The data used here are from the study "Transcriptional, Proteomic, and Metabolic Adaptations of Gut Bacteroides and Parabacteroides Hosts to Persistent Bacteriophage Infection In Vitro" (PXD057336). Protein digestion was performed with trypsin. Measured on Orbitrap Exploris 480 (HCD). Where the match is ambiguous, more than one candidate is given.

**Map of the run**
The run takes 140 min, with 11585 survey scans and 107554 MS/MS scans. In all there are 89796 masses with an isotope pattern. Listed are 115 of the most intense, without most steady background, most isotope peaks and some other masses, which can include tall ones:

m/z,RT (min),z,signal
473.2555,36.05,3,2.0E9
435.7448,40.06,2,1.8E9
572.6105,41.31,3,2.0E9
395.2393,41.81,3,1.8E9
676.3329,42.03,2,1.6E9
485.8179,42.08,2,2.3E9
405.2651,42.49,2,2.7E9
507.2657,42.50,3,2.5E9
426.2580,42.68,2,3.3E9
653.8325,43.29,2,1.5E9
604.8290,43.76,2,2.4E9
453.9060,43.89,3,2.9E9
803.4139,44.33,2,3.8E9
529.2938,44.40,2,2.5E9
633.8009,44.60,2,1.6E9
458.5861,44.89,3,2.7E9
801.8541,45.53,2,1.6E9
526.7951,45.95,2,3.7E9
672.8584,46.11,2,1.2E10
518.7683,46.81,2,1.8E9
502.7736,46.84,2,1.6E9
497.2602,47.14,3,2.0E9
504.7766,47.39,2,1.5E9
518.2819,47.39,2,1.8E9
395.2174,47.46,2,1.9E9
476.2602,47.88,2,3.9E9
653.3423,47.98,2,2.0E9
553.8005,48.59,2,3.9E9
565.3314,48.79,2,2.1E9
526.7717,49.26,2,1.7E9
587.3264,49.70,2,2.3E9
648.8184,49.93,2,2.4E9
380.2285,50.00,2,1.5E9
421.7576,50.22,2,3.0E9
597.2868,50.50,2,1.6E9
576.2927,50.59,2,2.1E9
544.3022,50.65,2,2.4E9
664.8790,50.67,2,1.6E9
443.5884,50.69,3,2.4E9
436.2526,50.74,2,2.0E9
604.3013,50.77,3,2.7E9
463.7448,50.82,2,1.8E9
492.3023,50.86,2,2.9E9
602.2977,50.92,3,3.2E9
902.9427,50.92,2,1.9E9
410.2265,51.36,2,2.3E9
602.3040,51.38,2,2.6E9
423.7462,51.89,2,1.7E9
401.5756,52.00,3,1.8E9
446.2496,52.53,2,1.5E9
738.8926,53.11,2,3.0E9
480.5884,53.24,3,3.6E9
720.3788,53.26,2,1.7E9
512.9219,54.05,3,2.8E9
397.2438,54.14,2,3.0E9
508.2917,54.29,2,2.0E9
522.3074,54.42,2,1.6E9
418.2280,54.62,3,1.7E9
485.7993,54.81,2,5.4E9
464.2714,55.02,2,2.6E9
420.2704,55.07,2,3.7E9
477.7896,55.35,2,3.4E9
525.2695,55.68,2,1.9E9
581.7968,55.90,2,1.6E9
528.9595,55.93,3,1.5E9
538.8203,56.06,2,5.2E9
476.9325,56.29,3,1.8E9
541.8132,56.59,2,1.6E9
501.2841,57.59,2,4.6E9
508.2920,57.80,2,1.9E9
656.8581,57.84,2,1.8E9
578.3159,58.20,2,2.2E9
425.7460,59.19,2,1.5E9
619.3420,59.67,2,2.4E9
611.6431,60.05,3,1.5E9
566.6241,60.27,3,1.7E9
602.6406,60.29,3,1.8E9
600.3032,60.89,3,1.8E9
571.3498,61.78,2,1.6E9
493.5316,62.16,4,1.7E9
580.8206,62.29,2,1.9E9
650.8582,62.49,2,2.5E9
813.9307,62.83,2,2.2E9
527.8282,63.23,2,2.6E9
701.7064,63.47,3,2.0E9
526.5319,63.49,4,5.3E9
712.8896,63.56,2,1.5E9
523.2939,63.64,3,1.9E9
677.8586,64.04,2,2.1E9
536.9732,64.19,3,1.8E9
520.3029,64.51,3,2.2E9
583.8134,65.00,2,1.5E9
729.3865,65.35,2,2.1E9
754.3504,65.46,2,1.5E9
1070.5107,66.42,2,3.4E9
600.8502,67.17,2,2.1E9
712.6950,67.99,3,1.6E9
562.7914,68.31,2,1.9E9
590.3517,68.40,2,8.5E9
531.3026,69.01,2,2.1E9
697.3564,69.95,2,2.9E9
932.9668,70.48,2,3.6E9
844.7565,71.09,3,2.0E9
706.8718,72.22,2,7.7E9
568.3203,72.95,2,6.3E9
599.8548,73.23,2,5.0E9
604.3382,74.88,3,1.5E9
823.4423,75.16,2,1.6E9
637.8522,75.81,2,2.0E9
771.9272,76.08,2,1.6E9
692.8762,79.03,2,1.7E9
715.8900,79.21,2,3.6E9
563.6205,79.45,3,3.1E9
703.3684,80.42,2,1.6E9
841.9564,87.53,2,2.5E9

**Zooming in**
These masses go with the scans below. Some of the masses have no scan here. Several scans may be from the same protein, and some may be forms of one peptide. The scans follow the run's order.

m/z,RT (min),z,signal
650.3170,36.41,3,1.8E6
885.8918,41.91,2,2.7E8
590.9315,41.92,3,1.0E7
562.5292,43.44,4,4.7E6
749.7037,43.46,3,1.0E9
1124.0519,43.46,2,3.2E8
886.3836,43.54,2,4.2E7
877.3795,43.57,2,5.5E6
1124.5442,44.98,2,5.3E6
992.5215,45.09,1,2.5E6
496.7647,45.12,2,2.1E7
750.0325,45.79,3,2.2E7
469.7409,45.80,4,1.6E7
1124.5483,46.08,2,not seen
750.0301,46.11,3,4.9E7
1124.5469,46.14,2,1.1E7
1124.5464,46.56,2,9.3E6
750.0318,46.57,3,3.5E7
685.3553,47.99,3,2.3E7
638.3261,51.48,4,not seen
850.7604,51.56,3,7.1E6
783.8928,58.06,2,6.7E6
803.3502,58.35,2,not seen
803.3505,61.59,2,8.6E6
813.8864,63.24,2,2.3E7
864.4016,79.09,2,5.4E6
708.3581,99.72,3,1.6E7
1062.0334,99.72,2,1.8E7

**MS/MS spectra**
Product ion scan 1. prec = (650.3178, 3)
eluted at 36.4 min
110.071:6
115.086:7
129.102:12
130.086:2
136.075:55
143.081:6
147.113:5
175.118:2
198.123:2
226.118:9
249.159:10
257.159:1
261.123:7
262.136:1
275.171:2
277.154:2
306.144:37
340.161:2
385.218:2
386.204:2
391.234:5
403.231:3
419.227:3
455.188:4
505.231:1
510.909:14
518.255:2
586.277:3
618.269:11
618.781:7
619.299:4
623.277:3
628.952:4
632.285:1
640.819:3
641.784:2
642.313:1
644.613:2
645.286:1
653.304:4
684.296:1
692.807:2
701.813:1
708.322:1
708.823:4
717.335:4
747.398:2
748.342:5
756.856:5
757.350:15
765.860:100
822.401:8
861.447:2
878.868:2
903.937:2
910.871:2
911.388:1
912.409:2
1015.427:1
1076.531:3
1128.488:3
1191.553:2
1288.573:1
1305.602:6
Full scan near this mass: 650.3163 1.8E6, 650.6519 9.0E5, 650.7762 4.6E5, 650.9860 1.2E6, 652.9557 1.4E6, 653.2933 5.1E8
Peak identities:
147.113	y1 +K
275.171	y2 +Q
403.231	y3 +Q
518.255	y4 +D
619.299	y5 +T
747.398	y6 +K
861.447	y7 +N
1076.531	y9 +NT
1191.553	y10 +D
1305.602	y11 +N
653.304	y11^2
717.335	y12^2 +Q
765.860	y13^2 +P
822.401	y14^2 +I
903.937	y15^2 +Y
143.081	b2 +AA
306.144	b3 +Y
419.227	b4 +I
129.102	y1-H2O
130.086	y1-NH3
257.159	y2-H2O
385.218	y3-H2O
386.204	y3-NH3
1288.573	y11-NH3
708.322	y12-H2O^2
708.823	y12-NH3^2
756.856	y13-H2O^2
757.350	y13-NH3^2
115.086	a2
391.234	a4
198.123	int(PQ-CO)
226.118	int(PQ)
249.159	int(YI-CO)
277.154	int(YI)
340.161	int(PQN)
455.188	int(PQND)
136.075	immonium Y
Assignment: AAYIPQNDNTNKTDQQK (confidence 0.99)
Protein: Cell surface protein (DWX27_23740, A0AAQ0LIL2, Bacteroides intestinalis)

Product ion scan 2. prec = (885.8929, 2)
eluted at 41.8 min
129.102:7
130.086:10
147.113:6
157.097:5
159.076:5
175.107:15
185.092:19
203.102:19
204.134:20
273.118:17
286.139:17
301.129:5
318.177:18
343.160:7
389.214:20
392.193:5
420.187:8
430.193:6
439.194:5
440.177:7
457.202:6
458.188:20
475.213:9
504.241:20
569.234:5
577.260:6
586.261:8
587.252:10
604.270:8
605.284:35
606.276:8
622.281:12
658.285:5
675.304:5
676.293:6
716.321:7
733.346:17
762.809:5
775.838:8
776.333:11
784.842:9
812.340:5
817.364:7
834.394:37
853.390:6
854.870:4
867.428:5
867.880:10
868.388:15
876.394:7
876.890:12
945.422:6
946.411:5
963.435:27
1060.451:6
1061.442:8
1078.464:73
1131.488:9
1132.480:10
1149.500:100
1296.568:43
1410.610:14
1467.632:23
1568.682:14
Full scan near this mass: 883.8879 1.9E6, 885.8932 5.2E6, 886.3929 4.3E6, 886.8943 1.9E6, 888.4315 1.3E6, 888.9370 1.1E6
Peak identities:
147.113	y1 +K
204.134	y2 +G
318.177	y3 +N
389.214	y4 +A
504.241	y5 +D
605.284	y6 +T
733.346	y7 +Q
834.394	y8 +T
963.435	y9 +E
1078.464	y10 +D
1149.500	y11 +A
1296.568	y12 +F
1410.610	y13 +N
1467.632	y14 +G
1568.682	y15 +T
784.842	y15^2
203.102	b2 +TT
475.213	b5 +TGN
622.281	b6 +F
129.102	y1-H2O
130.086	y1-NH3
716.321	y7-NH3
817.364	y8-NH3
945.422	y9-H2O
946.411	y9-NH3
1060.451	y10-H2O
1061.442	y10-NH3
1131.488	y11-H2O
1132.480	y11-NH3
775.838	y15-H2O^2
776.333	y15-NH3^2
185.092	b2-H2O
286.139	b3-H2O
343.160	b4-H2O
457.202	b5-H2O
458.188	b5-NH3
604.270	b6-H2O
675.304	b7-H2O
676.293	b7-NH3
175.107	a2
876.890	p-H2O^2
159.076	int(TG)
273.118	int(TGN)
420.187	int(TGNF)
Assignment: TTTGNFADETQTDANGK (confidence 0.99)
Protein: Cell surface protein (DWX27_23740, A0AAQ0LIL2, Bacteroides intestinalis)

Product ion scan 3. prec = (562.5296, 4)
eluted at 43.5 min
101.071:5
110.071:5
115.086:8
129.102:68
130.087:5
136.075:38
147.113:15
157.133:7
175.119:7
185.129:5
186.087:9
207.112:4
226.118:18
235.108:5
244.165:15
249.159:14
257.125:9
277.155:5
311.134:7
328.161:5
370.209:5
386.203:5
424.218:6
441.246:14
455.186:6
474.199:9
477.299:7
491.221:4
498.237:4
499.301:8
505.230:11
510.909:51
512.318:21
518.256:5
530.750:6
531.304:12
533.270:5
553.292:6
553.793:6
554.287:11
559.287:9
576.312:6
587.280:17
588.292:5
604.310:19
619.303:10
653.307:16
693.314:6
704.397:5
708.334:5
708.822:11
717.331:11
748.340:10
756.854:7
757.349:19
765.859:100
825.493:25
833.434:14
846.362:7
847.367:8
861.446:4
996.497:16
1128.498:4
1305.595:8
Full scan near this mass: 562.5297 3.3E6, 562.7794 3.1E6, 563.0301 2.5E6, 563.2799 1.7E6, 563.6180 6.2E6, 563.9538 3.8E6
Compared with scan 1, this peptide measures about 298.16 Da heavier. Shared peaks include scan 1's y1, y4, y5, y7, y11, y11^2, y12^2 and y13^2. Shifted by that mass: scan 1's b2 to 441.246 (b5 here), b3 to 604.310 (b6 here).
Peak identities:
147.113	y1 +K
518.256	y4 +DQQ
619.303	y5 +T
861.446	y7 +NK
1305.595	y11
653.307	y11^2
717.331	y12^2 +Q
765.859	y13^2 +P
510.909	y13^3
185.129	b2 +LA
370.209	b4 +NA
441.246	b5 +A
604.310	b6 +Y
129.102	y1-H2O
130.087	y1-NH3
386.203	y3-NH3
708.334	y12-H2O^2
708.822	y12-NH3^2
756.854	y13-H2O^2
757.349	y13-NH3^2
424.218	b5-NH3
587.280	b6-NH3
157.133	a2
576.312	a6
186.087	int(AN)
207.112	int(AY-CO)
226.118	int(PQ)
235.108	int(AY)
249.159	int(YI-CO)
257.125	int(QQ)
277.155	int(YI)
328.161	int(ANAA)
455.186	int(PQND)
101.071	immonium Q
136.075	immonium Y
Assignment: LANAAYIPQNDNTNKTDQQK (confidence 0.99)
Protein: Cell surface protein (DWX27_23740, A0AAQ0LIL2, Bacteroides intestinalis)

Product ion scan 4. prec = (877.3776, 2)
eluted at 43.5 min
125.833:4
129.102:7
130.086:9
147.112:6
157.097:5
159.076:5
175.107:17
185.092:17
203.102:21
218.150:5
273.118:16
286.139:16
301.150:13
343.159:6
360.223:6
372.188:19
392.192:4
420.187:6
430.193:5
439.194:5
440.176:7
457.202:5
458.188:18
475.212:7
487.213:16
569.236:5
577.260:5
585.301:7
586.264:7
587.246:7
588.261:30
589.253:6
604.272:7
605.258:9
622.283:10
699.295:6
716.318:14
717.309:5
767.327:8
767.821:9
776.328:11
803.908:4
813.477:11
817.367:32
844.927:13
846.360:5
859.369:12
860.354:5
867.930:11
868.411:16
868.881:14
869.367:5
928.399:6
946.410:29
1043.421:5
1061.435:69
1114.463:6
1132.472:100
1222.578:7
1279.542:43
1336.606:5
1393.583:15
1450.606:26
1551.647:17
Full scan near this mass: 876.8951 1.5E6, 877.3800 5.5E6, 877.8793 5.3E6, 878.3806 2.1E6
Compared with scan 2, this peptide measures about 17.03 Da lighter. The peaks in common include that scan's b2, b5, b6 and y1. Moved by the same mass: that scan's y3 to 301.150, y4 to 372.188, y5 to 487.213, y6 to 588.261, y7 to 716.318.
Peak identities:
147.112	y1 +K
301.150	y3 +N(-17.03)G
372.188	y4 +A
487.213	y5 +D
588.261	y6 +T
716.318	y7 +Q
817.367	y8 +T
946.410	y9 +E
1061.435	y10 +D
1132.472	y11 +A
1279.542	y12 +F
1393.583	y13 +N
1450.606	y14 +G
1551.647	y15 +T
776.328	y15^2
203.102	b2 +TT
475.212	b5 +TGN
622.283	b6 +F
129.102	y1-H2O
130.086	y1-NH3
699.295	y7-NH3
928.399	y9-H2O
1043.421	y10-H2O
1114.463	y11-H2O
767.327	y15-H2O^2
767.821	y15-NH3^2
185.092	b2-H2O
286.139	b3-H2O
343.159	b4-H2O
457.202	b5-H2O
458.188	b5-NH3
604.272	b6-H2O
605.258	b6-NH3
175.107	a2
159.076	int(TG)
273.118	int(TGN)
420.187	int(TGNF)
Assignment: TTTGNFADETQTDAN(-17.03)GK (confidence 0.75)
Protein: Cell surface protein (DWX27_23740, A0AAQ0LIL2, Bacteroides intestinalis), if the peptide is right

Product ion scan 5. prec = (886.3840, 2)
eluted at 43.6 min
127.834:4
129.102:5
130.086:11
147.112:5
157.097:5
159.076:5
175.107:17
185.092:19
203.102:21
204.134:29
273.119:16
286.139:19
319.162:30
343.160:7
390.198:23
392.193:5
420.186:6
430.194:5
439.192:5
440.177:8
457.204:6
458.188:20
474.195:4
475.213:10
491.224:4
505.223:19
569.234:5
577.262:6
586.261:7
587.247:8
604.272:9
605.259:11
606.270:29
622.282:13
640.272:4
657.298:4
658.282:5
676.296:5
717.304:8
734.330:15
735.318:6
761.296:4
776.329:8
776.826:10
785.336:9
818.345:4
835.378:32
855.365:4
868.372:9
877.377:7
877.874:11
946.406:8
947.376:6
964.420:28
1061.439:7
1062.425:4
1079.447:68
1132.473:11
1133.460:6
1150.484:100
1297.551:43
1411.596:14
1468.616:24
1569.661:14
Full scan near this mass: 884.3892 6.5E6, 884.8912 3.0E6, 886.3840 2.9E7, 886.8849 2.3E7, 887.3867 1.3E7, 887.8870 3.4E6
Relative to scan 2, this peptide measures about 0.98 Da heavier. Recurring here: scan 2's b2, b5, b6, y1 and y2. Moved by the same mass: scan 2's y3 to 319.162, y4 to 390.198, y5 to 505.223, y6 to 606.270, y7 to 734.330.
Peak identities:
147.112	y1 +K
204.134	y2 +G
319.162	y3 +N(+0.98)
390.198	y4 +A
505.223	y5 +D
606.270	y6 +T
734.330	y7 +Q
835.378	y8 +T
964.420	y9 +E
1079.447	y10 +D
1150.484	y11 +A
1297.551	y12 +F
1411.596	y13 +N
1468.616	y14 +G
1569.661	y15 +T
785.336	y15^2
203.102	b2 +TT
475.213	b5 +TGN
622.282	b6 +F
129.102	y1-H2O
130.086	y1-NH3
717.304	y7-NH3
818.345	y8-NH3
946.406	y9-H2O
1061.439	y10-H2O
1062.425	y10-NH3
1132.473	y11-H2O
1133.460	y11-NH3
640.272	y12-H2O^2
776.329	y15-H2O^2
776.826	y15-NH3^2
185.092	b2-H2O
286.139	b3-H2O
343.160	b4-H2O
457.204	b5-H2O
458.188	b5-NH3
604.272	b6-H2O
605.259	b6-NH3
676.296	b7-NH3
175.107	a2
877.377	p-H2O^2
877.874	p-NH3^2
159.076	int(TG)
273.119	int(TGN)
420.186	int(TGNF)
Assignment: TTTGNFADETQTDAN(+0.98)GK (confidence 0.99)
Protein: Cell surface protein (DWX27_23740, A0AAQ0LIL2, Bacteroides intestinalis)

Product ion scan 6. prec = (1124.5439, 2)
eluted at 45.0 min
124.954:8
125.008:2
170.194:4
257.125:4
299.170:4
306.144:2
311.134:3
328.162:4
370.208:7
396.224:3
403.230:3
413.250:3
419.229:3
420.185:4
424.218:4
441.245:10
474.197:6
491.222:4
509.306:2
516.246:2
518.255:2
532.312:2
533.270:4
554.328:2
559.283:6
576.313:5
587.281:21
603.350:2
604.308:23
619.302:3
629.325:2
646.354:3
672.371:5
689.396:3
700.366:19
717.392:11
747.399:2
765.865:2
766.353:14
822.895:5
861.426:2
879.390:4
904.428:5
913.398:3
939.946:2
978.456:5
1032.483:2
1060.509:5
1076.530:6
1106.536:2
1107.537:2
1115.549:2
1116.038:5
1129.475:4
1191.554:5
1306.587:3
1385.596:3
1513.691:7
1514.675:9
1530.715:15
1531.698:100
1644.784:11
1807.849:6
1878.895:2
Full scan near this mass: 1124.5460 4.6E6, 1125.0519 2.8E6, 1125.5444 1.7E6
Relative to scan 3, the neutral mass is about 0.98 Da heavier. Recurring here: that scan's b4, b5, b6, y4 and y5. Shifted by that mass, divided by the ion's charge: that scan's y11 to 1306.587, y13^2 to 766.353.
Peak identities:
403.230	y3 +QQK
518.255	y4 +D
619.302	y5 +T
747.399	y6 +K
1076.530	y9 +NTN
1191.554	y10 +D
1306.587	y11 +N(+0.98)
1531.698	y13 +PQ
766.353	y13^2
1644.784	y14 +I
822.895	y14^2
1807.849	y15 +Y
904.428	y15^2
1878.895	y16 +A
939.946	y16^2
1032.483	y18^2 +NA
299.170	b3 +LAN
370.208	b4 +A
441.245	b5 +A
604.308	b6 +Y
717.392	b7 +I
1513.691	y13-H2O
1514.675	y13-NH3
424.218	b5-NH3
587.281	b6-NH3
700.366	b7-NH3
978.456	b18-H2O^2
413.250	a5
576.313	a6
689.396	a7
1115.549	p-H2O^2
1116.038	p-NH3^2
257.125	int(QQ)
306.144	int(AAY)
328.162	int(ANAA)
419.229	int(AAYI)
420.185	int(NAAY)
Assignment: LANAAYIPQN(+0.98)DNTNKTDQQK (confidence 0.98)
Protein: Cell surface protein (DWX27_23740, A0AAQ0LIL2, Bacteroides intestinalis)

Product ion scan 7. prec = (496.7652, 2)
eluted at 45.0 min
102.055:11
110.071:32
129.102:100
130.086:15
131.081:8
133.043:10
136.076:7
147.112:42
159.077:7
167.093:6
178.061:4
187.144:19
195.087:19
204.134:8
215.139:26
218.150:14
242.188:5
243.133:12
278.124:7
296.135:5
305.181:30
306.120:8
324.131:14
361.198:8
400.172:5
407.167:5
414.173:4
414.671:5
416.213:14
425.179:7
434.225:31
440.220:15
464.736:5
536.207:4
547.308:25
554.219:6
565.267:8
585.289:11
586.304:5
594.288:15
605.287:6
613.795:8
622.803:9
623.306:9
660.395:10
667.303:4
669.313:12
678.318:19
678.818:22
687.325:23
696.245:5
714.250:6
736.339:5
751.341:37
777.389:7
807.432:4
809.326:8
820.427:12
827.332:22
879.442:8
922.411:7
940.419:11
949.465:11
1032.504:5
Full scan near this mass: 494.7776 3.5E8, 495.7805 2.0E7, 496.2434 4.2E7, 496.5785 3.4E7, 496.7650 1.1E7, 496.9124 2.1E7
Peak identities:
147.112	y1 +K
204.134	y2 +G
565.267	y5 +TME
751.341	y6 +W
879.442	y7 +K
440.220	y7^2
242.188	b2 +IK
129.102	y1-H2O
130.086	y1-NH3
102.055	immonium E
Assignment: IKWTMEGK (confidence 0.98)
Protein: Cell surface protein (DWX27_23740, A0AAQ0LIL2, Bacteroides intestinalis)
Likely interfering peptide: IEGHTEC(+57.02)LIESAK/3 at m/z 496.24, with y2 218.150, b2 243.133, y3 305.181, y4 434.225, y5 547.308, y6 660.395, b6 667.303, y7 820.427, b7 827.332, b8 940.419, y8 949.465

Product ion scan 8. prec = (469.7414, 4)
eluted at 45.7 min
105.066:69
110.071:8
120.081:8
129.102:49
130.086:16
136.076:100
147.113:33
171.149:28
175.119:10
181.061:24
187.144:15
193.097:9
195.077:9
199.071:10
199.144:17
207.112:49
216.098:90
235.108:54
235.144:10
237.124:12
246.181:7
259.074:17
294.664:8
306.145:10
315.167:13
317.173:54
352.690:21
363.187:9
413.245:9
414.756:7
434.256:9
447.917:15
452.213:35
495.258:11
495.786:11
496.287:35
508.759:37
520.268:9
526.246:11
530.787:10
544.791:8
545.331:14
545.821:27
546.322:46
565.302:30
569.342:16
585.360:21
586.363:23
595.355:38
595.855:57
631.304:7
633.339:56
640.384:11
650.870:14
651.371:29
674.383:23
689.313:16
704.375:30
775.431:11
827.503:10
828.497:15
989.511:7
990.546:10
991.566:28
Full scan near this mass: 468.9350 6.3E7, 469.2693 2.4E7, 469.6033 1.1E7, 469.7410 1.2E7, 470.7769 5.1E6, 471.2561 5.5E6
Peak identities:
147.113	y1 +K
363.187	y3 +TD
526.246	y4 +Y
689.313	y5 +Y
989.511	b10
495.258	b10^2
544.791	b11^2 +V
129.102	y1-H2O
130.086	y1-NH3
136.076	immonium Y
Assignment: YKKPTDGAAGVVYYTDK (confidence 0.90)
Protein: Cell surface protein (DWX27_23740, A0AAQ0LIL2, Bacteroides intestinalis)

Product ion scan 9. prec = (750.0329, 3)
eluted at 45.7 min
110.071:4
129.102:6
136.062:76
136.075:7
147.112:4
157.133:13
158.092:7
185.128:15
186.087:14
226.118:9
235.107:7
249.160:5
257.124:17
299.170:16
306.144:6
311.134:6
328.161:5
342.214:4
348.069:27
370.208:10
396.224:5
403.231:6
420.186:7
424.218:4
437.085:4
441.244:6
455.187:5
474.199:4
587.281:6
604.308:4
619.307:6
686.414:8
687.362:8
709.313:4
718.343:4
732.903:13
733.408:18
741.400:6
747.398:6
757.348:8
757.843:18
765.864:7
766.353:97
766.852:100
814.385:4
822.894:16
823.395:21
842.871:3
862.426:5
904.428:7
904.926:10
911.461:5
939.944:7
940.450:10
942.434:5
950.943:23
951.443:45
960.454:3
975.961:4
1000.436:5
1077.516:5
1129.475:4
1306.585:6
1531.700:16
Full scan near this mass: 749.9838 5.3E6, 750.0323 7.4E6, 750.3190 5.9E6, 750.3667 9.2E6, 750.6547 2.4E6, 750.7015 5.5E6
The same neutral mass as scan 6, at another charge. A modification may sit on another residue here, which would move the fragments between the two sites. Shared peaks include that scan's y5, y6, y11, y13, y13^2, y14^2, y15^2 and y16^2.
Peak identities:
147.112	y1 +K
403.231	y3 +QQ
619.307	y5 +TD
747.398	y6 +K
862.426	y7 +N(+0.98)
1077.516	y9 +NT
1306.585	y11 +ND
1531.700	y13 +PQ
766.353	y13^2
822.894	y14^2 +I
904.428	y15^2 +Y
939.944	y16^2 +A
185.128	b2 +LA
299.170	b3 +N
370.208	b4 +A
441.244	b5 +A
604.308	b6 +Y
129.102	y1-H2O
709.313	y12-NH3^2
757.348	y13-H2O^2
757.843	y13-NH3^2
814.385	y14-NH3^2
424.218	b5-NH3
587.281	b6-NH3
157.133	a2
342.214	a4
257.124	int(ANA)
306.144	int(AAY)
328.161	int(ANAA)
420.186	int(NAAY)
455.187	int(PQND)
136.075	immonium Y
766.852	y13^2 isotope
823.395	y14^2 isotope
904.926	y15^2 isotope
940.450	y16^2 isotope
Assignment: LANAAYIPQNDNTN(+0.98)KTDQQK (confidence 0.95)
Protein: Cell surface protein (DWX27_23740, A0AAQ0LIL2, Bacteroides intestinalis)

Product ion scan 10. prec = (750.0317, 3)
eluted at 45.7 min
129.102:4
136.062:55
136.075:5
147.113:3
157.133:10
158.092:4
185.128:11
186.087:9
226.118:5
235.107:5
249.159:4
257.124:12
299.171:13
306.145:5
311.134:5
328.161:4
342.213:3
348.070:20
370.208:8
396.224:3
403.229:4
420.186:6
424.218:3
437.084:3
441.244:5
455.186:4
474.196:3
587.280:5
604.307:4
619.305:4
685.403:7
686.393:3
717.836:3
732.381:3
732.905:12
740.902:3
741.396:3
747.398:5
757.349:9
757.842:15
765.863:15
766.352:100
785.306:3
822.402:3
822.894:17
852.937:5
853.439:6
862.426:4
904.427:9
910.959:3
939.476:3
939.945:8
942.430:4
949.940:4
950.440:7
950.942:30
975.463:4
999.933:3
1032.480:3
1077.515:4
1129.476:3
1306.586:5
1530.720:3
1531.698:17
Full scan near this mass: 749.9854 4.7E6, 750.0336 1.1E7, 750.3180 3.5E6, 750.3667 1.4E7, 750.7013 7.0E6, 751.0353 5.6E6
Same neutral mass as scan 6, in a different charge state. A modification may sit on another residue here, which would move the fragments between the two sites. The peaks in common include scan 6's y6, y11, y13, y13^2, y14^2, y15^2, y16^2 and y18^2.
Peak identities:
147.113	y1 +K
403.229	y3 +QQ
619.305	y5 +TD
747.398	y6 +K
862.426	y7 +N(+0.98)
1077.515	y9 +NT
1306.586	y11 +ND
1531.698	y13 +PQ
766.352	y13^2
822.894	y14^2 +I
904.427	y15^2 +Y
939.945	y16^2 +A
975.463	y17^2 +A
1032.480	y18^2 +N
185.128	b2 +LA
299.171	b3 +N
370.208	b4 +A
441.244	b5 +A
604.307	b6 +Y
129.102	y1-H2O
757.349	y13-H2O^2
757.842	y13-NH3^2
424.218	b5-NH3
587.280	b6-NH3
157.133	a2
342.213	a4
158.092	int(AN-CO)
186.087	int(AN)
226.118	int(PQ)
235.107	int(AY)
257.124	int(QQ)
306.145	int(AAY)
328.161	int(ANAA)
420.186	int(NAAY)
455.186	int(PQND)
136.075	immonium Y
Assignment: LANAAYIPQNDNTN(+0.98)KTDQQK (confidence 0.95)
Protein: Cell surface protein (DWX27_23740, A0AAQ0LIL2, Bacteroides intestinalis)

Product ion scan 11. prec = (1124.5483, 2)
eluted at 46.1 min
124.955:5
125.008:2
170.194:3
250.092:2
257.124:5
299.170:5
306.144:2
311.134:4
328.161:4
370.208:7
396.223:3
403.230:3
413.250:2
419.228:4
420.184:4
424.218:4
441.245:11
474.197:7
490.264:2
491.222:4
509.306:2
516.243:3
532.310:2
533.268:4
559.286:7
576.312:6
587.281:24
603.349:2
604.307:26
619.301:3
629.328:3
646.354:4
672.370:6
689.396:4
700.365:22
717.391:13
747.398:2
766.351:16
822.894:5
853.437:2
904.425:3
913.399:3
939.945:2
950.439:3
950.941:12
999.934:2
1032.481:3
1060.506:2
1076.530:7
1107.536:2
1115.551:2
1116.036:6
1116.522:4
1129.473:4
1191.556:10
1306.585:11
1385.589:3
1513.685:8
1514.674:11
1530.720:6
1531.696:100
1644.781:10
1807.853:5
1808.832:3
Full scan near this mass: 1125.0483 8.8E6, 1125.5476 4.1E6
The same neutral mass as scan 9, at another charge and at about the same time. A modification may sit on another residue here, which would move the fragments between the two sites. The peaks in common include scan 9's y5, y6, y11, y13, y13^2, y14^2, y15^2 and y16^2.
Peak identities:
403.230	y3 +QQK
619.301	y5 +TD
747.398	y6 +K
1076.530	y9 +NTN
1191.556	y10 +D
1306.585	y11 +N(+0.98)
1531.696	y13 +PQ
766.351	y13^2
1644.781	y14 +I
822.894	y14^2
1807.853	y15 +Y
904.425	y15^2
939.945	y16^2 +A
1032.481	y18^2 +NA
299.170	b3 +LAN
370.208	b4 +A
441.245	b5 +A
604.307	b6 +Y
717.391	b7 +I
1513.685	y13-H2O
1514.674	y13-NH3
424.218	b5-NH3
587.281	b6-NH3
700.365	b7-NH3
413.250	a5
576.312	a6
689.396	a7
1116.036	p-NH3^2
257.124	int(QQ)
306.144	int(AAY)
328.161	int(ANAA)
419.228	int(AAYI)
420.184	int(NAAY)
Assignment: LANAAYIPQN(+0.98)DNTNKTDQQK (confidence 0.98)
Protein: Cell surface protein (DWX27_23740, A0AAQ0LIL2, Bacteroides intestinalis)

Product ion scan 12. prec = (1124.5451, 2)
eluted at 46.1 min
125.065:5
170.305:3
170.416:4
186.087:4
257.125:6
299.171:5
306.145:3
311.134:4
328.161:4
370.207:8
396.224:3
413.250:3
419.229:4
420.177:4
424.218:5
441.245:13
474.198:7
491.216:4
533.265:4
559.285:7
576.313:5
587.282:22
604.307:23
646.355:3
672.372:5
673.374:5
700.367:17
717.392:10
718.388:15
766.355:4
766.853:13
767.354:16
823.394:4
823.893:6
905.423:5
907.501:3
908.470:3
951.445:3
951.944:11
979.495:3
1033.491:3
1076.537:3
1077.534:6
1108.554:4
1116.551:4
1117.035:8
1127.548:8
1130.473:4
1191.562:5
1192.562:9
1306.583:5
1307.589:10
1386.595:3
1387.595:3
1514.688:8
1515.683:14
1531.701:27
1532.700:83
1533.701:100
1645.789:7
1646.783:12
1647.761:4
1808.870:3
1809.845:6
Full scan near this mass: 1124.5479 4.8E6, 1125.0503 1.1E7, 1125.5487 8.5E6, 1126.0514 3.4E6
Peak identities:
1076.537	y9
1191.562	y10 +D
1306.583	y11 +N(+0.98)
1531.701	y13 +PQ
766.355	y13^2
299.171	b3 +LAN
370.207	b4 +A
441.245	b5 +A
604.307	b6 +Y
717.392	b7 +I
424.218	b5-NH3
587.282	b6-NH3
700.367	b7-NH3
413.250	a5
576.313	a6
257.125	int(ANA)
306.145	int(AAY)
328.161	int(ANAA)
419.229	int(AAYI)
Assignment: LANAAYIPQN(+0.98)DNTNKTDQQK (confidence 0.45)
Protein: Cell surface protein (DWX27_23740, A0AAQ0LIL2, Bacteroides intestinalis), if the peptide is right

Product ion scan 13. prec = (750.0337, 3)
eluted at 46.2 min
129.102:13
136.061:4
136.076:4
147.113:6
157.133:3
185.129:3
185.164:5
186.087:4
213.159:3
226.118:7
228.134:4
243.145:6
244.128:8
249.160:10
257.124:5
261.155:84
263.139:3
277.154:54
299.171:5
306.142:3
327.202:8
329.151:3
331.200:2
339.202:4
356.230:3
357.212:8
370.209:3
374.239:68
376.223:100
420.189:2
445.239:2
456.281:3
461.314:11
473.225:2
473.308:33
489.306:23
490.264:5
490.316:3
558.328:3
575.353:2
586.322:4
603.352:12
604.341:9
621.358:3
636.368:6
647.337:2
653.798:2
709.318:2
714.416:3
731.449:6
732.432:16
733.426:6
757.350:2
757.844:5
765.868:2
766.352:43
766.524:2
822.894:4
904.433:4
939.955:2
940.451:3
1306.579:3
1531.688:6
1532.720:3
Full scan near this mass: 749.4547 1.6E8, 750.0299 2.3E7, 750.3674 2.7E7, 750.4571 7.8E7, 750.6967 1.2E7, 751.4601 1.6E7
Peak identities:
147.113	y1 +K
1306.579	y11
653.798	y11^2
1531.688	y13 +PQ
766.352	y13^2
822.894	y14^2 +I
904.433	y15^2 +Y
185.129	b2 +LA
299.171	b3 +N
370.209	b4 +A
129.102	y1-H2O
709.318	y12-NH3^2
757.350	y13-H2O^2
757.844	y13-NH3^2
157.133	a2
136.076	immonium Y
Assignment: LANAAYIPQN(+0.98)DNTNKTDQQK (confidence 0.30); LANAAYIPQNDNTN(+0.98)KTDQQK (confidence 0.25); LANAAYIPQNDN(+0.98)TNKTDQQK (confidence 0.20); LANAAYIPQNDNTNKTDQQ(+0.98)K (confidence 0.05)
Protein: Cell surface protein (DWX27_23740, A0AAQ0LIL2, Bacteroides intestinalis), if the peptide is right

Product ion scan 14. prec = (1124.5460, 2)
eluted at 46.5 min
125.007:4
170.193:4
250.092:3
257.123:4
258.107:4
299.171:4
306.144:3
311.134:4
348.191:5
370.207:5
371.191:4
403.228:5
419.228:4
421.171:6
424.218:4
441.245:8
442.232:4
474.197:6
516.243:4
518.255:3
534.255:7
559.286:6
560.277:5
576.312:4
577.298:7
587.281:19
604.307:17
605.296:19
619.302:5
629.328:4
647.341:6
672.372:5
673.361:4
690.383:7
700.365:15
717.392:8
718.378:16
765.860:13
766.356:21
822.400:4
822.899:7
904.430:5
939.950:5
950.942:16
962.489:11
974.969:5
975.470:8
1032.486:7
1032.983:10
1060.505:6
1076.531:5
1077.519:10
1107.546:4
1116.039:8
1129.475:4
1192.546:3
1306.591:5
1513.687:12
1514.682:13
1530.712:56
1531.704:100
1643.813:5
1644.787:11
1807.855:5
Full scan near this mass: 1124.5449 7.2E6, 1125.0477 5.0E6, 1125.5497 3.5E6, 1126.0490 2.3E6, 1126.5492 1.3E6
The same neutral mass as scan 9, at another charge. A modification may sit on another residue here, which would move the fragments between the two sites. The peaks in common include scan 9's y5, y9, y11, y13, y13^2, y14^2, y15^2 and y16^2.
Peak identities:
403.228	y3 +QQK
518.255	y4 +D
619.302	y5 +T
962.489	y8 +TNK
1077.519	y9 +N(+0.98)
1192.546	y10 +D
1306.591	y11 +N
1531.704	y13 +PQ
766.356	y13^2
1644.787	y14 +I
822.899	y14^2
1807.855	y15 +Y
904.430	y15^2
939.950	y16^2 +A
975.470	y17^2 +A
1032.486	y18^2 +N
299.171	b3 +LAN
370.207	b4 +A
441.245	b5 +A
604.307	b6 +Y
717.392	b7 +I
1060.505	y9-NH3
1513.687	y13-H2O
1514.682	y13-NH3
424.218	b5-NH3
587.281	b6-NH3
700.365	b7-NH3
576.312	a6
1116.039	p-NH3^2
257.123	int(QQ)
306.144	int(AAY)
348.191	int(AYI)
419.228	int(AAYI)
1032.983	y18^2 isotope
Assignment: LANAAYIPQNDN(+0.98)TNKTDQQK (confidence 0.90); LANAAYIPQNDNTN(+0.98)KTDQQK (confidence 0.05)
Protein: Cell surface protein (DWX27_23740, A0AAQ0LIL2, Bacteroides intestinalis)

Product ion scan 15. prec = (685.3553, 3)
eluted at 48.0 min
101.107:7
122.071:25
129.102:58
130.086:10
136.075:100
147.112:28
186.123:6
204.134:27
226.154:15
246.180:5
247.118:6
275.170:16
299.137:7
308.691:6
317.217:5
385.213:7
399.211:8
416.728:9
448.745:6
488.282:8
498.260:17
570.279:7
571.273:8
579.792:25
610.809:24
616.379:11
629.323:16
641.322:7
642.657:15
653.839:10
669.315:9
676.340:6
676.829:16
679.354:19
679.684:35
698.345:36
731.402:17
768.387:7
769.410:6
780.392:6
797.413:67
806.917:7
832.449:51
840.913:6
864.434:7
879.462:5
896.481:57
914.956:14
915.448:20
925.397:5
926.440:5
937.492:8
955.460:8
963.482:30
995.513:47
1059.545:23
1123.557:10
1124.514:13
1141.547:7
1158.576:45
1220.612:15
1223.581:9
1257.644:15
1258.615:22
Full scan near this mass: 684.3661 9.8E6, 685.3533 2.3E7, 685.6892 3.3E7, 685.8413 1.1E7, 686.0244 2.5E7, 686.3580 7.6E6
Peak identities:
147.112	y1 +K
204.134	y2 +G
275.170	y3 +A
488.282	y5 +NV
616.379	y6 +K
308.691	y6^2
731.402	y7 +D
832.449	y8 +T
416.728	y8^2
995.513	y9 +Y
498.260	y9^2
1158.576	y10 +Y
579.792	y10^2
1257.644	y11 +V
629.323	y11^2
806.917	y16^2
864.434	y17^2 +D
914.956	y18^2 +T
963.482	y19^2 +P
642.657	y19^3
226.154	b2 +KP
641.322	b7
698.345	b8 +G
797.413	b9 +V
399.211	b9^2
896.481	b10 +V
448.745	b10^2
1059.545	b11 +Y
840.913	b16^2
129.102	y1-H2O
130.086	y1-NH3
186.123	y2-H2O
1141.547	y10-NH3
571.273	y10-NH3^2
780.392	b9-NH3
879.462	b10-NH3
101.107	a1
679.354	p-H2O^3
679.684	p-NH3^3
136.075	immonium Y
Assignment: KPTDGAAGVVYYTDKNVAGK (confidence 0.99)
Protein: Cell surface protein (DWX27_23740, A0AAQ0LIL2, Bacteroides intestinalis)

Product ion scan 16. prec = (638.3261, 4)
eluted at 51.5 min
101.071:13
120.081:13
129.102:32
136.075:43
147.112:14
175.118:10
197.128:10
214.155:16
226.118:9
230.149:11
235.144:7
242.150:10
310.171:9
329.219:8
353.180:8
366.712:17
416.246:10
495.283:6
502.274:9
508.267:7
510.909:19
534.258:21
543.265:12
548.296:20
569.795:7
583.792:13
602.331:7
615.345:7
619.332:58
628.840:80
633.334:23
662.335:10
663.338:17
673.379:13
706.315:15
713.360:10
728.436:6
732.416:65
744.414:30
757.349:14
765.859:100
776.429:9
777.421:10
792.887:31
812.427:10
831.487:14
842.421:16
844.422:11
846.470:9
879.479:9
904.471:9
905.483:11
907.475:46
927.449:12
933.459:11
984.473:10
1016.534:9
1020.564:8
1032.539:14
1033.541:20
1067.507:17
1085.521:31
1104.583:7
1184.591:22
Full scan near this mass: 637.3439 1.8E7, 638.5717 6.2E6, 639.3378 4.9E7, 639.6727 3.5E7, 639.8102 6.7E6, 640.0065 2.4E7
Relative to scan 3, this peptide measures about 303.19 Da heavier. Shared peaks include that scan's y1, y13^2 and y13^3. Moved by the same mass: scan 3's b4 to 673.379 (b6 here), b5 to 744.414 (b7 here), b6 to 907.475 (b8 here).
Peak identities:
147.112	y1 +K
765.859	y13^2
510.909	y13^3
1067.507	y19^2
534.258	y19^4
673.379	b6
744.414	b7 +A
907.475	b8 +Y
1020.564	b9 +I
129.102	y1-H2O
844.422	y7-NH3
757.349	y13-NH3^2
502.274	b9-NH3^2
879.479	a8
101.071	immonium Q
120.081	immonium F
136.075	immonium Y
Assignment: FRLANAAYIPQNDNTNKTDQQK (confidence 0.90)
Protein: Cell surface protein (DWX27_23740, A0AAQ0LIL2, Bacteroides intestinalis)

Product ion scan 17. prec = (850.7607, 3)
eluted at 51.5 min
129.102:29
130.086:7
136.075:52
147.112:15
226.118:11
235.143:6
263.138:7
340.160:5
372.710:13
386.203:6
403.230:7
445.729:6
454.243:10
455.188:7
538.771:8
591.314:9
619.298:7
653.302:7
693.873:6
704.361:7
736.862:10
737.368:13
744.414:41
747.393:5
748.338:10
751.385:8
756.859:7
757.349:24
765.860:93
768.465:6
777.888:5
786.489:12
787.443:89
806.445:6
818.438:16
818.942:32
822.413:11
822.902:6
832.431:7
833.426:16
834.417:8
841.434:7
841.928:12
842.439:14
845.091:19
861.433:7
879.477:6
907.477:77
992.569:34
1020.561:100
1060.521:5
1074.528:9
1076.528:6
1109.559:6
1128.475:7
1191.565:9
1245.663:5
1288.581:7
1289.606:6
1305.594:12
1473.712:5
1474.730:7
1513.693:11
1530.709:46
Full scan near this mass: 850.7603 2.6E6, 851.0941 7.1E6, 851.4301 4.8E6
The same neutral mass as scan 16, in a different charge state and at about the same time. The peaks in common include that scan's b7, b8, b9, y1 and y13^2.
Peak identities:
147.112	y1 +K
403.230	y3 +QQ
619.298	y5 +TD
747.393	y6 +K
861.433	y7 +N
1076.528	y9 +NT
538.771	y9^2
1191.565	y10 +D
1305.594	y11 +N
653.302	y11^2
1530.709	y13 +PQ
765.860	y13^2
822.413	y14^2 +I
744.414	b7
372.710	b7^2
907.477	b8 +Y
454.243	b8^2
1020.561	b9 +I
1245.663	b11 +PQ
1474.730	b13 +ND
1074.528	b19^2
129.102	y1-H2O
130.086	y1-NH3
386.203	y3-NH3
1288.581	y11-NH3
1513.693	y13-NH3
756.859	y13-H2O^2
757.349	y13-NH3^2
445.729	b8-NH3^2
879.477	a8
992.569	a9
845.091	p-NH3^3
226.118	int(PQ)
340.160	int(PQN)
455.188	int(PQND)
136.075	immonium Y
Assignment: FRLANAAYIPQNDNTNKTDQQK (confidence 0.99)
Protein: Cell surface protein (DWX27_23740, A0AAQ0LIL2, Bacteroides intestinalis)

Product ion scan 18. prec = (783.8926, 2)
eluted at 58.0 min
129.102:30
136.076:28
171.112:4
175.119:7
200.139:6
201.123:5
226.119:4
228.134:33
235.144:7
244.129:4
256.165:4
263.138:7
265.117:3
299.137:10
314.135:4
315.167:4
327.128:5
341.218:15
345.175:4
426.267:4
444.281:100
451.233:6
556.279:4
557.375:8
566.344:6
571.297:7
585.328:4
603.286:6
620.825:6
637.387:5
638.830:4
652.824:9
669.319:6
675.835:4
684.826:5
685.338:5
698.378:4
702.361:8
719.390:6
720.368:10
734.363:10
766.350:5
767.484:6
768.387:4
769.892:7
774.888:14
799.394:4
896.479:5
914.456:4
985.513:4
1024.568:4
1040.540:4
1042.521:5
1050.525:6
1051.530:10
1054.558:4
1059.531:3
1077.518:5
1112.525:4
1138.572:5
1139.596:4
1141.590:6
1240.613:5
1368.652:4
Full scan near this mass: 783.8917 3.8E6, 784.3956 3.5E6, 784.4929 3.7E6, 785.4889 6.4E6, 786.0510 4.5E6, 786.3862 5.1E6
Peak identities: none made
Assignment: no reliable match

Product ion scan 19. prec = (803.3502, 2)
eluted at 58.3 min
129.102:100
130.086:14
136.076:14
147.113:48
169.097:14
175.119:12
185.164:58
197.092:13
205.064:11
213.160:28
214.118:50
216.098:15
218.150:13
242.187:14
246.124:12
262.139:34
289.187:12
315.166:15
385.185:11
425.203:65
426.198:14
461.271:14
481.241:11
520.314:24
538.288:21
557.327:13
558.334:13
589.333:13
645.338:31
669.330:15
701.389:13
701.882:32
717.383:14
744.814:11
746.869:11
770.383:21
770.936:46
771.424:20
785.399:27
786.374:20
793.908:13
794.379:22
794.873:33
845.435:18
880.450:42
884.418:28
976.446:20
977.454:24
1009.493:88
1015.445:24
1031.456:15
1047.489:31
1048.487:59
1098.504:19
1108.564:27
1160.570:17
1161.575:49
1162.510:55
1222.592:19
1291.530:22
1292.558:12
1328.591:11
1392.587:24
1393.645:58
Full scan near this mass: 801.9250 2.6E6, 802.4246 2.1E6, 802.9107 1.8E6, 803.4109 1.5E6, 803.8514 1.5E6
Peak identities:
147.113	y1 +K
262.139	y2 +D
425.203	y3 +Y
538.288	y4 +I
669.330	y5 +M
770.383	y6 +T
884.418	y7 +N
1031.456	y8 +M(+15.99)
1162.510	y9 +M
1291.530	y10 +E
1392.587	y11 +T
214.118	b2 +VN
315.166	b3 +T
129.102	y1-H2O
130.086	y1-NH3
1328.591	y11-CH4SO
744.814	y12-H2O^2
197.092	b2-NH3
426.198	b4-H2O
136.076	immonium Y
Assignment: VNTEMM(+15.99)NTMIYDK (confidence 0.80); VNTEM(+15.99)MNTMIYDK (confidence 0.20)
Protein: Cell surface protein (DWX27_23740, A0AAQ0LIL2, Bacteroides intestinalis)

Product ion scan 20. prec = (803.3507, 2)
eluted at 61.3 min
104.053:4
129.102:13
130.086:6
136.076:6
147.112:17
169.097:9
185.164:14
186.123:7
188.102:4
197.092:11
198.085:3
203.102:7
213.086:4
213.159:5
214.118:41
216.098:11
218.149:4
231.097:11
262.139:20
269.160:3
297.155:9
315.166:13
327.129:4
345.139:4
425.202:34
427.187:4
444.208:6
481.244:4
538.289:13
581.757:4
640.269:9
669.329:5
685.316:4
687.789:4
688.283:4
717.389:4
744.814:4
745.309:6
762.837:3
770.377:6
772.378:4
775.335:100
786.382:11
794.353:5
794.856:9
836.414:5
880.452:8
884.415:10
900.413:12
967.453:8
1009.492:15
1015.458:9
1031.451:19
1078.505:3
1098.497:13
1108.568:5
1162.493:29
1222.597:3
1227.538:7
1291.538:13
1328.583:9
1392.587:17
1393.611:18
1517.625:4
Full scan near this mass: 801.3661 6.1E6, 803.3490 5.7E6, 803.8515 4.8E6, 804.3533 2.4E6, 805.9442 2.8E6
Peak identities:
147.112	y1 +K
262.139	y2 +D
425.202	y3 +Y
538.289	y4 +I
669.329	y5 +M
770.377	y6 +T
884.415	y7 +N
1031.451	y8 +M(+15.99)
1162.493	y9 +M
581.757	y9^2
1291.538	y10 +E
1392.587	y11 +T
214.118	b2 +VN
315.166	b3 +T
444.208	b4 +E
129.102	y1-H2O
130.086	y1-NH3
967.453	y8-CH4SO
1098.497	y9-CH4SO
1227.538	y10-CH4SO
1328.583	y11-CH4SO
687.789	y11-H2O^2
688.283	y11-NH3^2
744.814	y12-H2O^2
745.309	y12-NH3^2
197.092	b2-NH3
297.155	b3-H2O
427.187	b4-NH3
186.123	a2
794.353	p-H2O^2
188.102	int(NT-CO)
198.085	int(NT-H2O)
203.102	int(TE-CO)
213.086	int(TE-H2O)
216.098	int(NT)
231.097	int(TE)
327.129	int(NTE-H2O)
345.139	int(NTE)
104.053	immonium M
136.076	immonium Y
794.856	p-H2O^2 isotope
Assignment: VNTEMM(+15.99)NTMIYDK (confidence 0.65); VNTEM(+15.99)MNTMIYDK (confidence 0.20); VNTEMMNTM(+15.99)IYDK (confidence 0.15)
Protein: Cell surface protein (DWX27_23740, A0AAQ0LIL2, Bacteroides intestinalis)

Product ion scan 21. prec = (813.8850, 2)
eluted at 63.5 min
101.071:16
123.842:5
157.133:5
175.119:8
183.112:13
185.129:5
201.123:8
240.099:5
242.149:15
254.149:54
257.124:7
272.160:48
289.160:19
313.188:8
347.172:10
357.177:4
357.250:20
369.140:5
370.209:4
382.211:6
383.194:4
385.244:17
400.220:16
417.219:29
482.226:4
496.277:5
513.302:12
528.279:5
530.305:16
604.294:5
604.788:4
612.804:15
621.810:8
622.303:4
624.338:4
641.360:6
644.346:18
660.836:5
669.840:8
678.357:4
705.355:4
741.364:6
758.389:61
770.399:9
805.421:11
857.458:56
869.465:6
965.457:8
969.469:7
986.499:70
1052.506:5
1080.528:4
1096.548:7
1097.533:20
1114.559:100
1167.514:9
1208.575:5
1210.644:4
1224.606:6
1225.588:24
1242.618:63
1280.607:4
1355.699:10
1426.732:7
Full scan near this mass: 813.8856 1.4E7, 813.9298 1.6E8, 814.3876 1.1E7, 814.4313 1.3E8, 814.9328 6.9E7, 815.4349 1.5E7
Peak identities:
482.226	y4
965.457	y9
1052.506	y10 +S
1167.514	y11 +D
1280.607	y12 +I
347.172	b3 +FAQ
741.364	b7-H2O
101.071	immonium Q
Assignment: FAQIDSPESGIM(+15.99)TSK (confidence 0.90)
Protein: Cell surface protein (DWX27_23740, A0AAQ0LIL2, Bacteroides intestinalis)
Likely interfering peptide: ISALQQEVNNLQNR/2 at m/z 813.93, with y1 175.119, b2 201.123, b3 272.160, y2 289.160, b4 385.244, y3 417.219, b5 513.302, y4 530.305, b6 641.360, y5 644.346, y6 758.389, b7 770.399, y7 857.458, y8 986.499, y9 1114.559, b11 1210.644, y10 1242.618, y11 1355.699, y12 1426.732

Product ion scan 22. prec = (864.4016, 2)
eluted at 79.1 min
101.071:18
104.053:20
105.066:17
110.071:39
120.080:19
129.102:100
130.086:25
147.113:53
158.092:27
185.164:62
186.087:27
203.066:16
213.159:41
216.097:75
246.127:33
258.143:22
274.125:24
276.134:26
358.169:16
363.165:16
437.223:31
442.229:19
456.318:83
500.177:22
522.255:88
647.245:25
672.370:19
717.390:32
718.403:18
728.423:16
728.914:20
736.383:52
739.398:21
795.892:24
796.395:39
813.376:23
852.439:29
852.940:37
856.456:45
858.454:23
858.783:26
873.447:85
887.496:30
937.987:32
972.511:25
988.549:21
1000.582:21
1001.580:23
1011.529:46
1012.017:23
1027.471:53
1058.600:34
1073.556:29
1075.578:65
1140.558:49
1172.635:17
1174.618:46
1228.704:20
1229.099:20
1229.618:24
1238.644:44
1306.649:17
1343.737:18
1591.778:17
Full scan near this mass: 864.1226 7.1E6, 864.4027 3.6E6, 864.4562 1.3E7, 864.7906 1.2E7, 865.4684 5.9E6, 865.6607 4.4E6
Peak identities:
147.113	y1 +K
522.255	y4 +PYD
813.376	y6 +YQ
1027.471	y8 +DV
1140.558	y9 +I
203.066	b2 +SD
129.102	y1-H2O
130.086	y1-NH3
101.071	immonium Q
Assignment: SDANSLIDVYQPYDK (confidence 0.90)
Protein: Cell surface protein (DWX27_23740, A0AAQ0LIL2, Bacteroides intestinalis)
Likely interfering peptide: VLNDKFGILDGLMTTVHSTTATQK/3 at m/z 864.12, with b2 213.159, b4 442.229, b6 717.390, y7 736.383, y8 873.447, b8 887.496, y9 972.511, b9 1000.582, y10 1073.556, b11 1172.635

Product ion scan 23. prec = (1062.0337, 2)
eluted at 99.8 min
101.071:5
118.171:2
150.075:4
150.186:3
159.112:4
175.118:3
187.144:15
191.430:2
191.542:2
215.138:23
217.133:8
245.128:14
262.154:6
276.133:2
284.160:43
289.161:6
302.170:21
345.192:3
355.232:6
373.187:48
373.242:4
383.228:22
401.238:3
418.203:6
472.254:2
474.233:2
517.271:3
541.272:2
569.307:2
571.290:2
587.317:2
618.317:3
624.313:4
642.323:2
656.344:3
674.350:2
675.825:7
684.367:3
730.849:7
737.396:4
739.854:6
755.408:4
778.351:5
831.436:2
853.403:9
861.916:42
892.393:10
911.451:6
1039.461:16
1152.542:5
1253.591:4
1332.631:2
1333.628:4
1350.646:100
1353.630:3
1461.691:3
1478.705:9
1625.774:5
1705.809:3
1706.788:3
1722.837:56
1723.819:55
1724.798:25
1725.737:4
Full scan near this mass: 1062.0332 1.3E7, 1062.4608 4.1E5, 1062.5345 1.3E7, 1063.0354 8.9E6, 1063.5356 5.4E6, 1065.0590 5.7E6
Peak identities:
175.118	y1 +R
289.161	y2 +N
418.203	y3 +E
517.271	y4 +V
618.317	y5 +T
778.351	y6 +C(+57.02)
892.393	y7 +N
1039.461	y8 +F
1152.542	y9 +L
1253.591	y10 +T
1350.646	y11 +P
675.825	y11^2
1478.705	y12 +Q
739.854	y12^2
1625.774	y13 +F
1722.837	y14 +P
861.916	y14^2
911.451	y15^2 +V
215.138	b2 +TL
302.170	b3 +S
401.238	b4 +V
1332.631	y11-H2O
1333.628	y11-NH3
730.849	y12-H2O^2
1705.809	y14-NH3
853.403	y14-NH3^2
284.160	b3-H2O
383.228	b4-H2O
755.408	b7-H2O
187.144	a2
373.242	a4
217.133	int(PF-CO)
245.128	int(PF)
276.133	int(FQ)
373.187	int(PFQ)
472.254	int(VPFQ)
474.233	int(FQPT)
571.290	int(PFQPT)
684.367	int(PFQPTL)
101.071	immonium Q
Assignment: TLSVPFQPTLFNC(+57.02)TVENR (confidence 0.99)
Protein: Cell surface protein (DWX27_23740, A0AAQ0LIL2, Bacteroides intestinalis)

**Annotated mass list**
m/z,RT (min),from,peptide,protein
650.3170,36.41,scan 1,AAYIPQNDNTNKTDQQK,Cell surface protein (A0AAQ0LIL2)
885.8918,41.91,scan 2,TTTGNFADETQTDANGK,Cell surface protein (A0AAQ0LIL2)
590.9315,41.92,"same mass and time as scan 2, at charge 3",TTTGNFADETQTDANGK,Cell surface protein (A0AAQ0LIL2)
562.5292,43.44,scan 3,LANAAYIPQNDNTNKTDQQK,Cell surface protein (A0AAQ0LIL2)
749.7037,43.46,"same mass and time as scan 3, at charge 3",LANAAYIPQNDNTNKTDQQK,Cell surface protein (A0AAQ0LIL2)
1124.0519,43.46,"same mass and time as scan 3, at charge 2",LANAAYIPQNDNTNKTDQQK,Cell surface protein (A0AAQ0LIL2)
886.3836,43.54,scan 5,TTTGNFADETQTDAN(+0.98)GK,Cell surface protein (A0AAQ0LIL2)
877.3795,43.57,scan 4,TTTGNFADETQTDAN(-17.03)GK (uncertain),"Cell surface protein (A0AAQ0LIL2), if the peptide is right"
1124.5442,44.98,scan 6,LANAAYIPQN(+0.98)DNTNKTDQQK,Cell surface protein (A0AAQ0LIL2)
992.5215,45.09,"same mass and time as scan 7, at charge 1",IKWTMEGK,Cell surface protein (A0AAQ0LIL2)
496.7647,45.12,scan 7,IKWTMEGK,Cell surface protein (A0AAQ0LIL2)
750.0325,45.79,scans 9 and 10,LANAAYIPQNDNTN(+0.98)KTDQQK,Cell surface protein (A0AAQ0LIL2)
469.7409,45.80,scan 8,YKKPTDGAAGVVYYTDK,Cell surface protein (A0AAQ0LIL2)
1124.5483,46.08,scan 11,LANAAYIPQN(+0.98)DNTNKTDQQK,Cell surface protein (A0AAQ0LIL2)
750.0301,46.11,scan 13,LANAAYIPQN(+0.98)DNTNKTDQQK (only a guess),"Cell surface protein (A0AAQ0LIL2), if the peptide is right"
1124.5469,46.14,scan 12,LANAAYIPQN(+0.98)DNTNKTDQQK (only a guess),"Cell surface protein (A0AAQ0LIL2), if the peptide is right"
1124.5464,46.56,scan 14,LANAAYIPQNDN(+0.98)TNKTDQQK (site uncertain),Cell surface protein (A0AAQ0LIL2)
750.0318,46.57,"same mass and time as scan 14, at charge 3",LANAAYIPQNDN(+0.98)TNKTDQQK (site uncertain),Cell surface protein (A0AAQ0LIL2)
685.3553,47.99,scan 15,KPTDGAAGVVYYTDKNVAGK,Cell surface protein (A0AAQ0LIL2)
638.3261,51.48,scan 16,FRLANAAYIPQNDNTNKTDQQK,Cell surface protein (A0AAQ0LIL2)
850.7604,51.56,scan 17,FRLANAAYIPQNDNTNKTDQQK,Cell surface protein (A0AAQ0LIL2)
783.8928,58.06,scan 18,unknown,-
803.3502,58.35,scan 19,VNTEMM(+15.99)NTMIYDK (site uncertain),Cell surface protein (A0AAQ0LIL2)
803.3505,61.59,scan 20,VNTEMM(+15.99)NTMIYDK (site uncertain),Cell surface protein (A0AAQ0LIL2)
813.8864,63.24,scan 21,FAQIDSPESGIM(+15.99)TSK,Cell surface protein (A0AAQ0LIL2)
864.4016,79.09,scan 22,SDANSLIDVYQPYDK,Cell surface protein (A0AAQ0LIL2)
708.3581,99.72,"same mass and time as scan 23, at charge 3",TLSVPFQPTLFNC(+57.02)TVENR,Cell surface protein (A0AAQ0LIL2)
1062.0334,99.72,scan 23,TLSVPFQPTLFNC(+57.02)TVENR,Cell surface protein (A0AAQ0LIL2)

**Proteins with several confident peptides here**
- Scans 1, 2, 3, 5, 6, 7, 8, 9, 10, 11, 14, 15, 16, 17, 19, 20, 21, 22 and 23: 11 peptides of Cell surface protein (DWX27_23740, A0AAQ0LIL2, Bacteroides intestinalis). These scans cover residues 371-387, 401-415, 452-488, 526-564 and 716-737 of its 1050 residues. Scans 4, 12 and 13 may belong here too.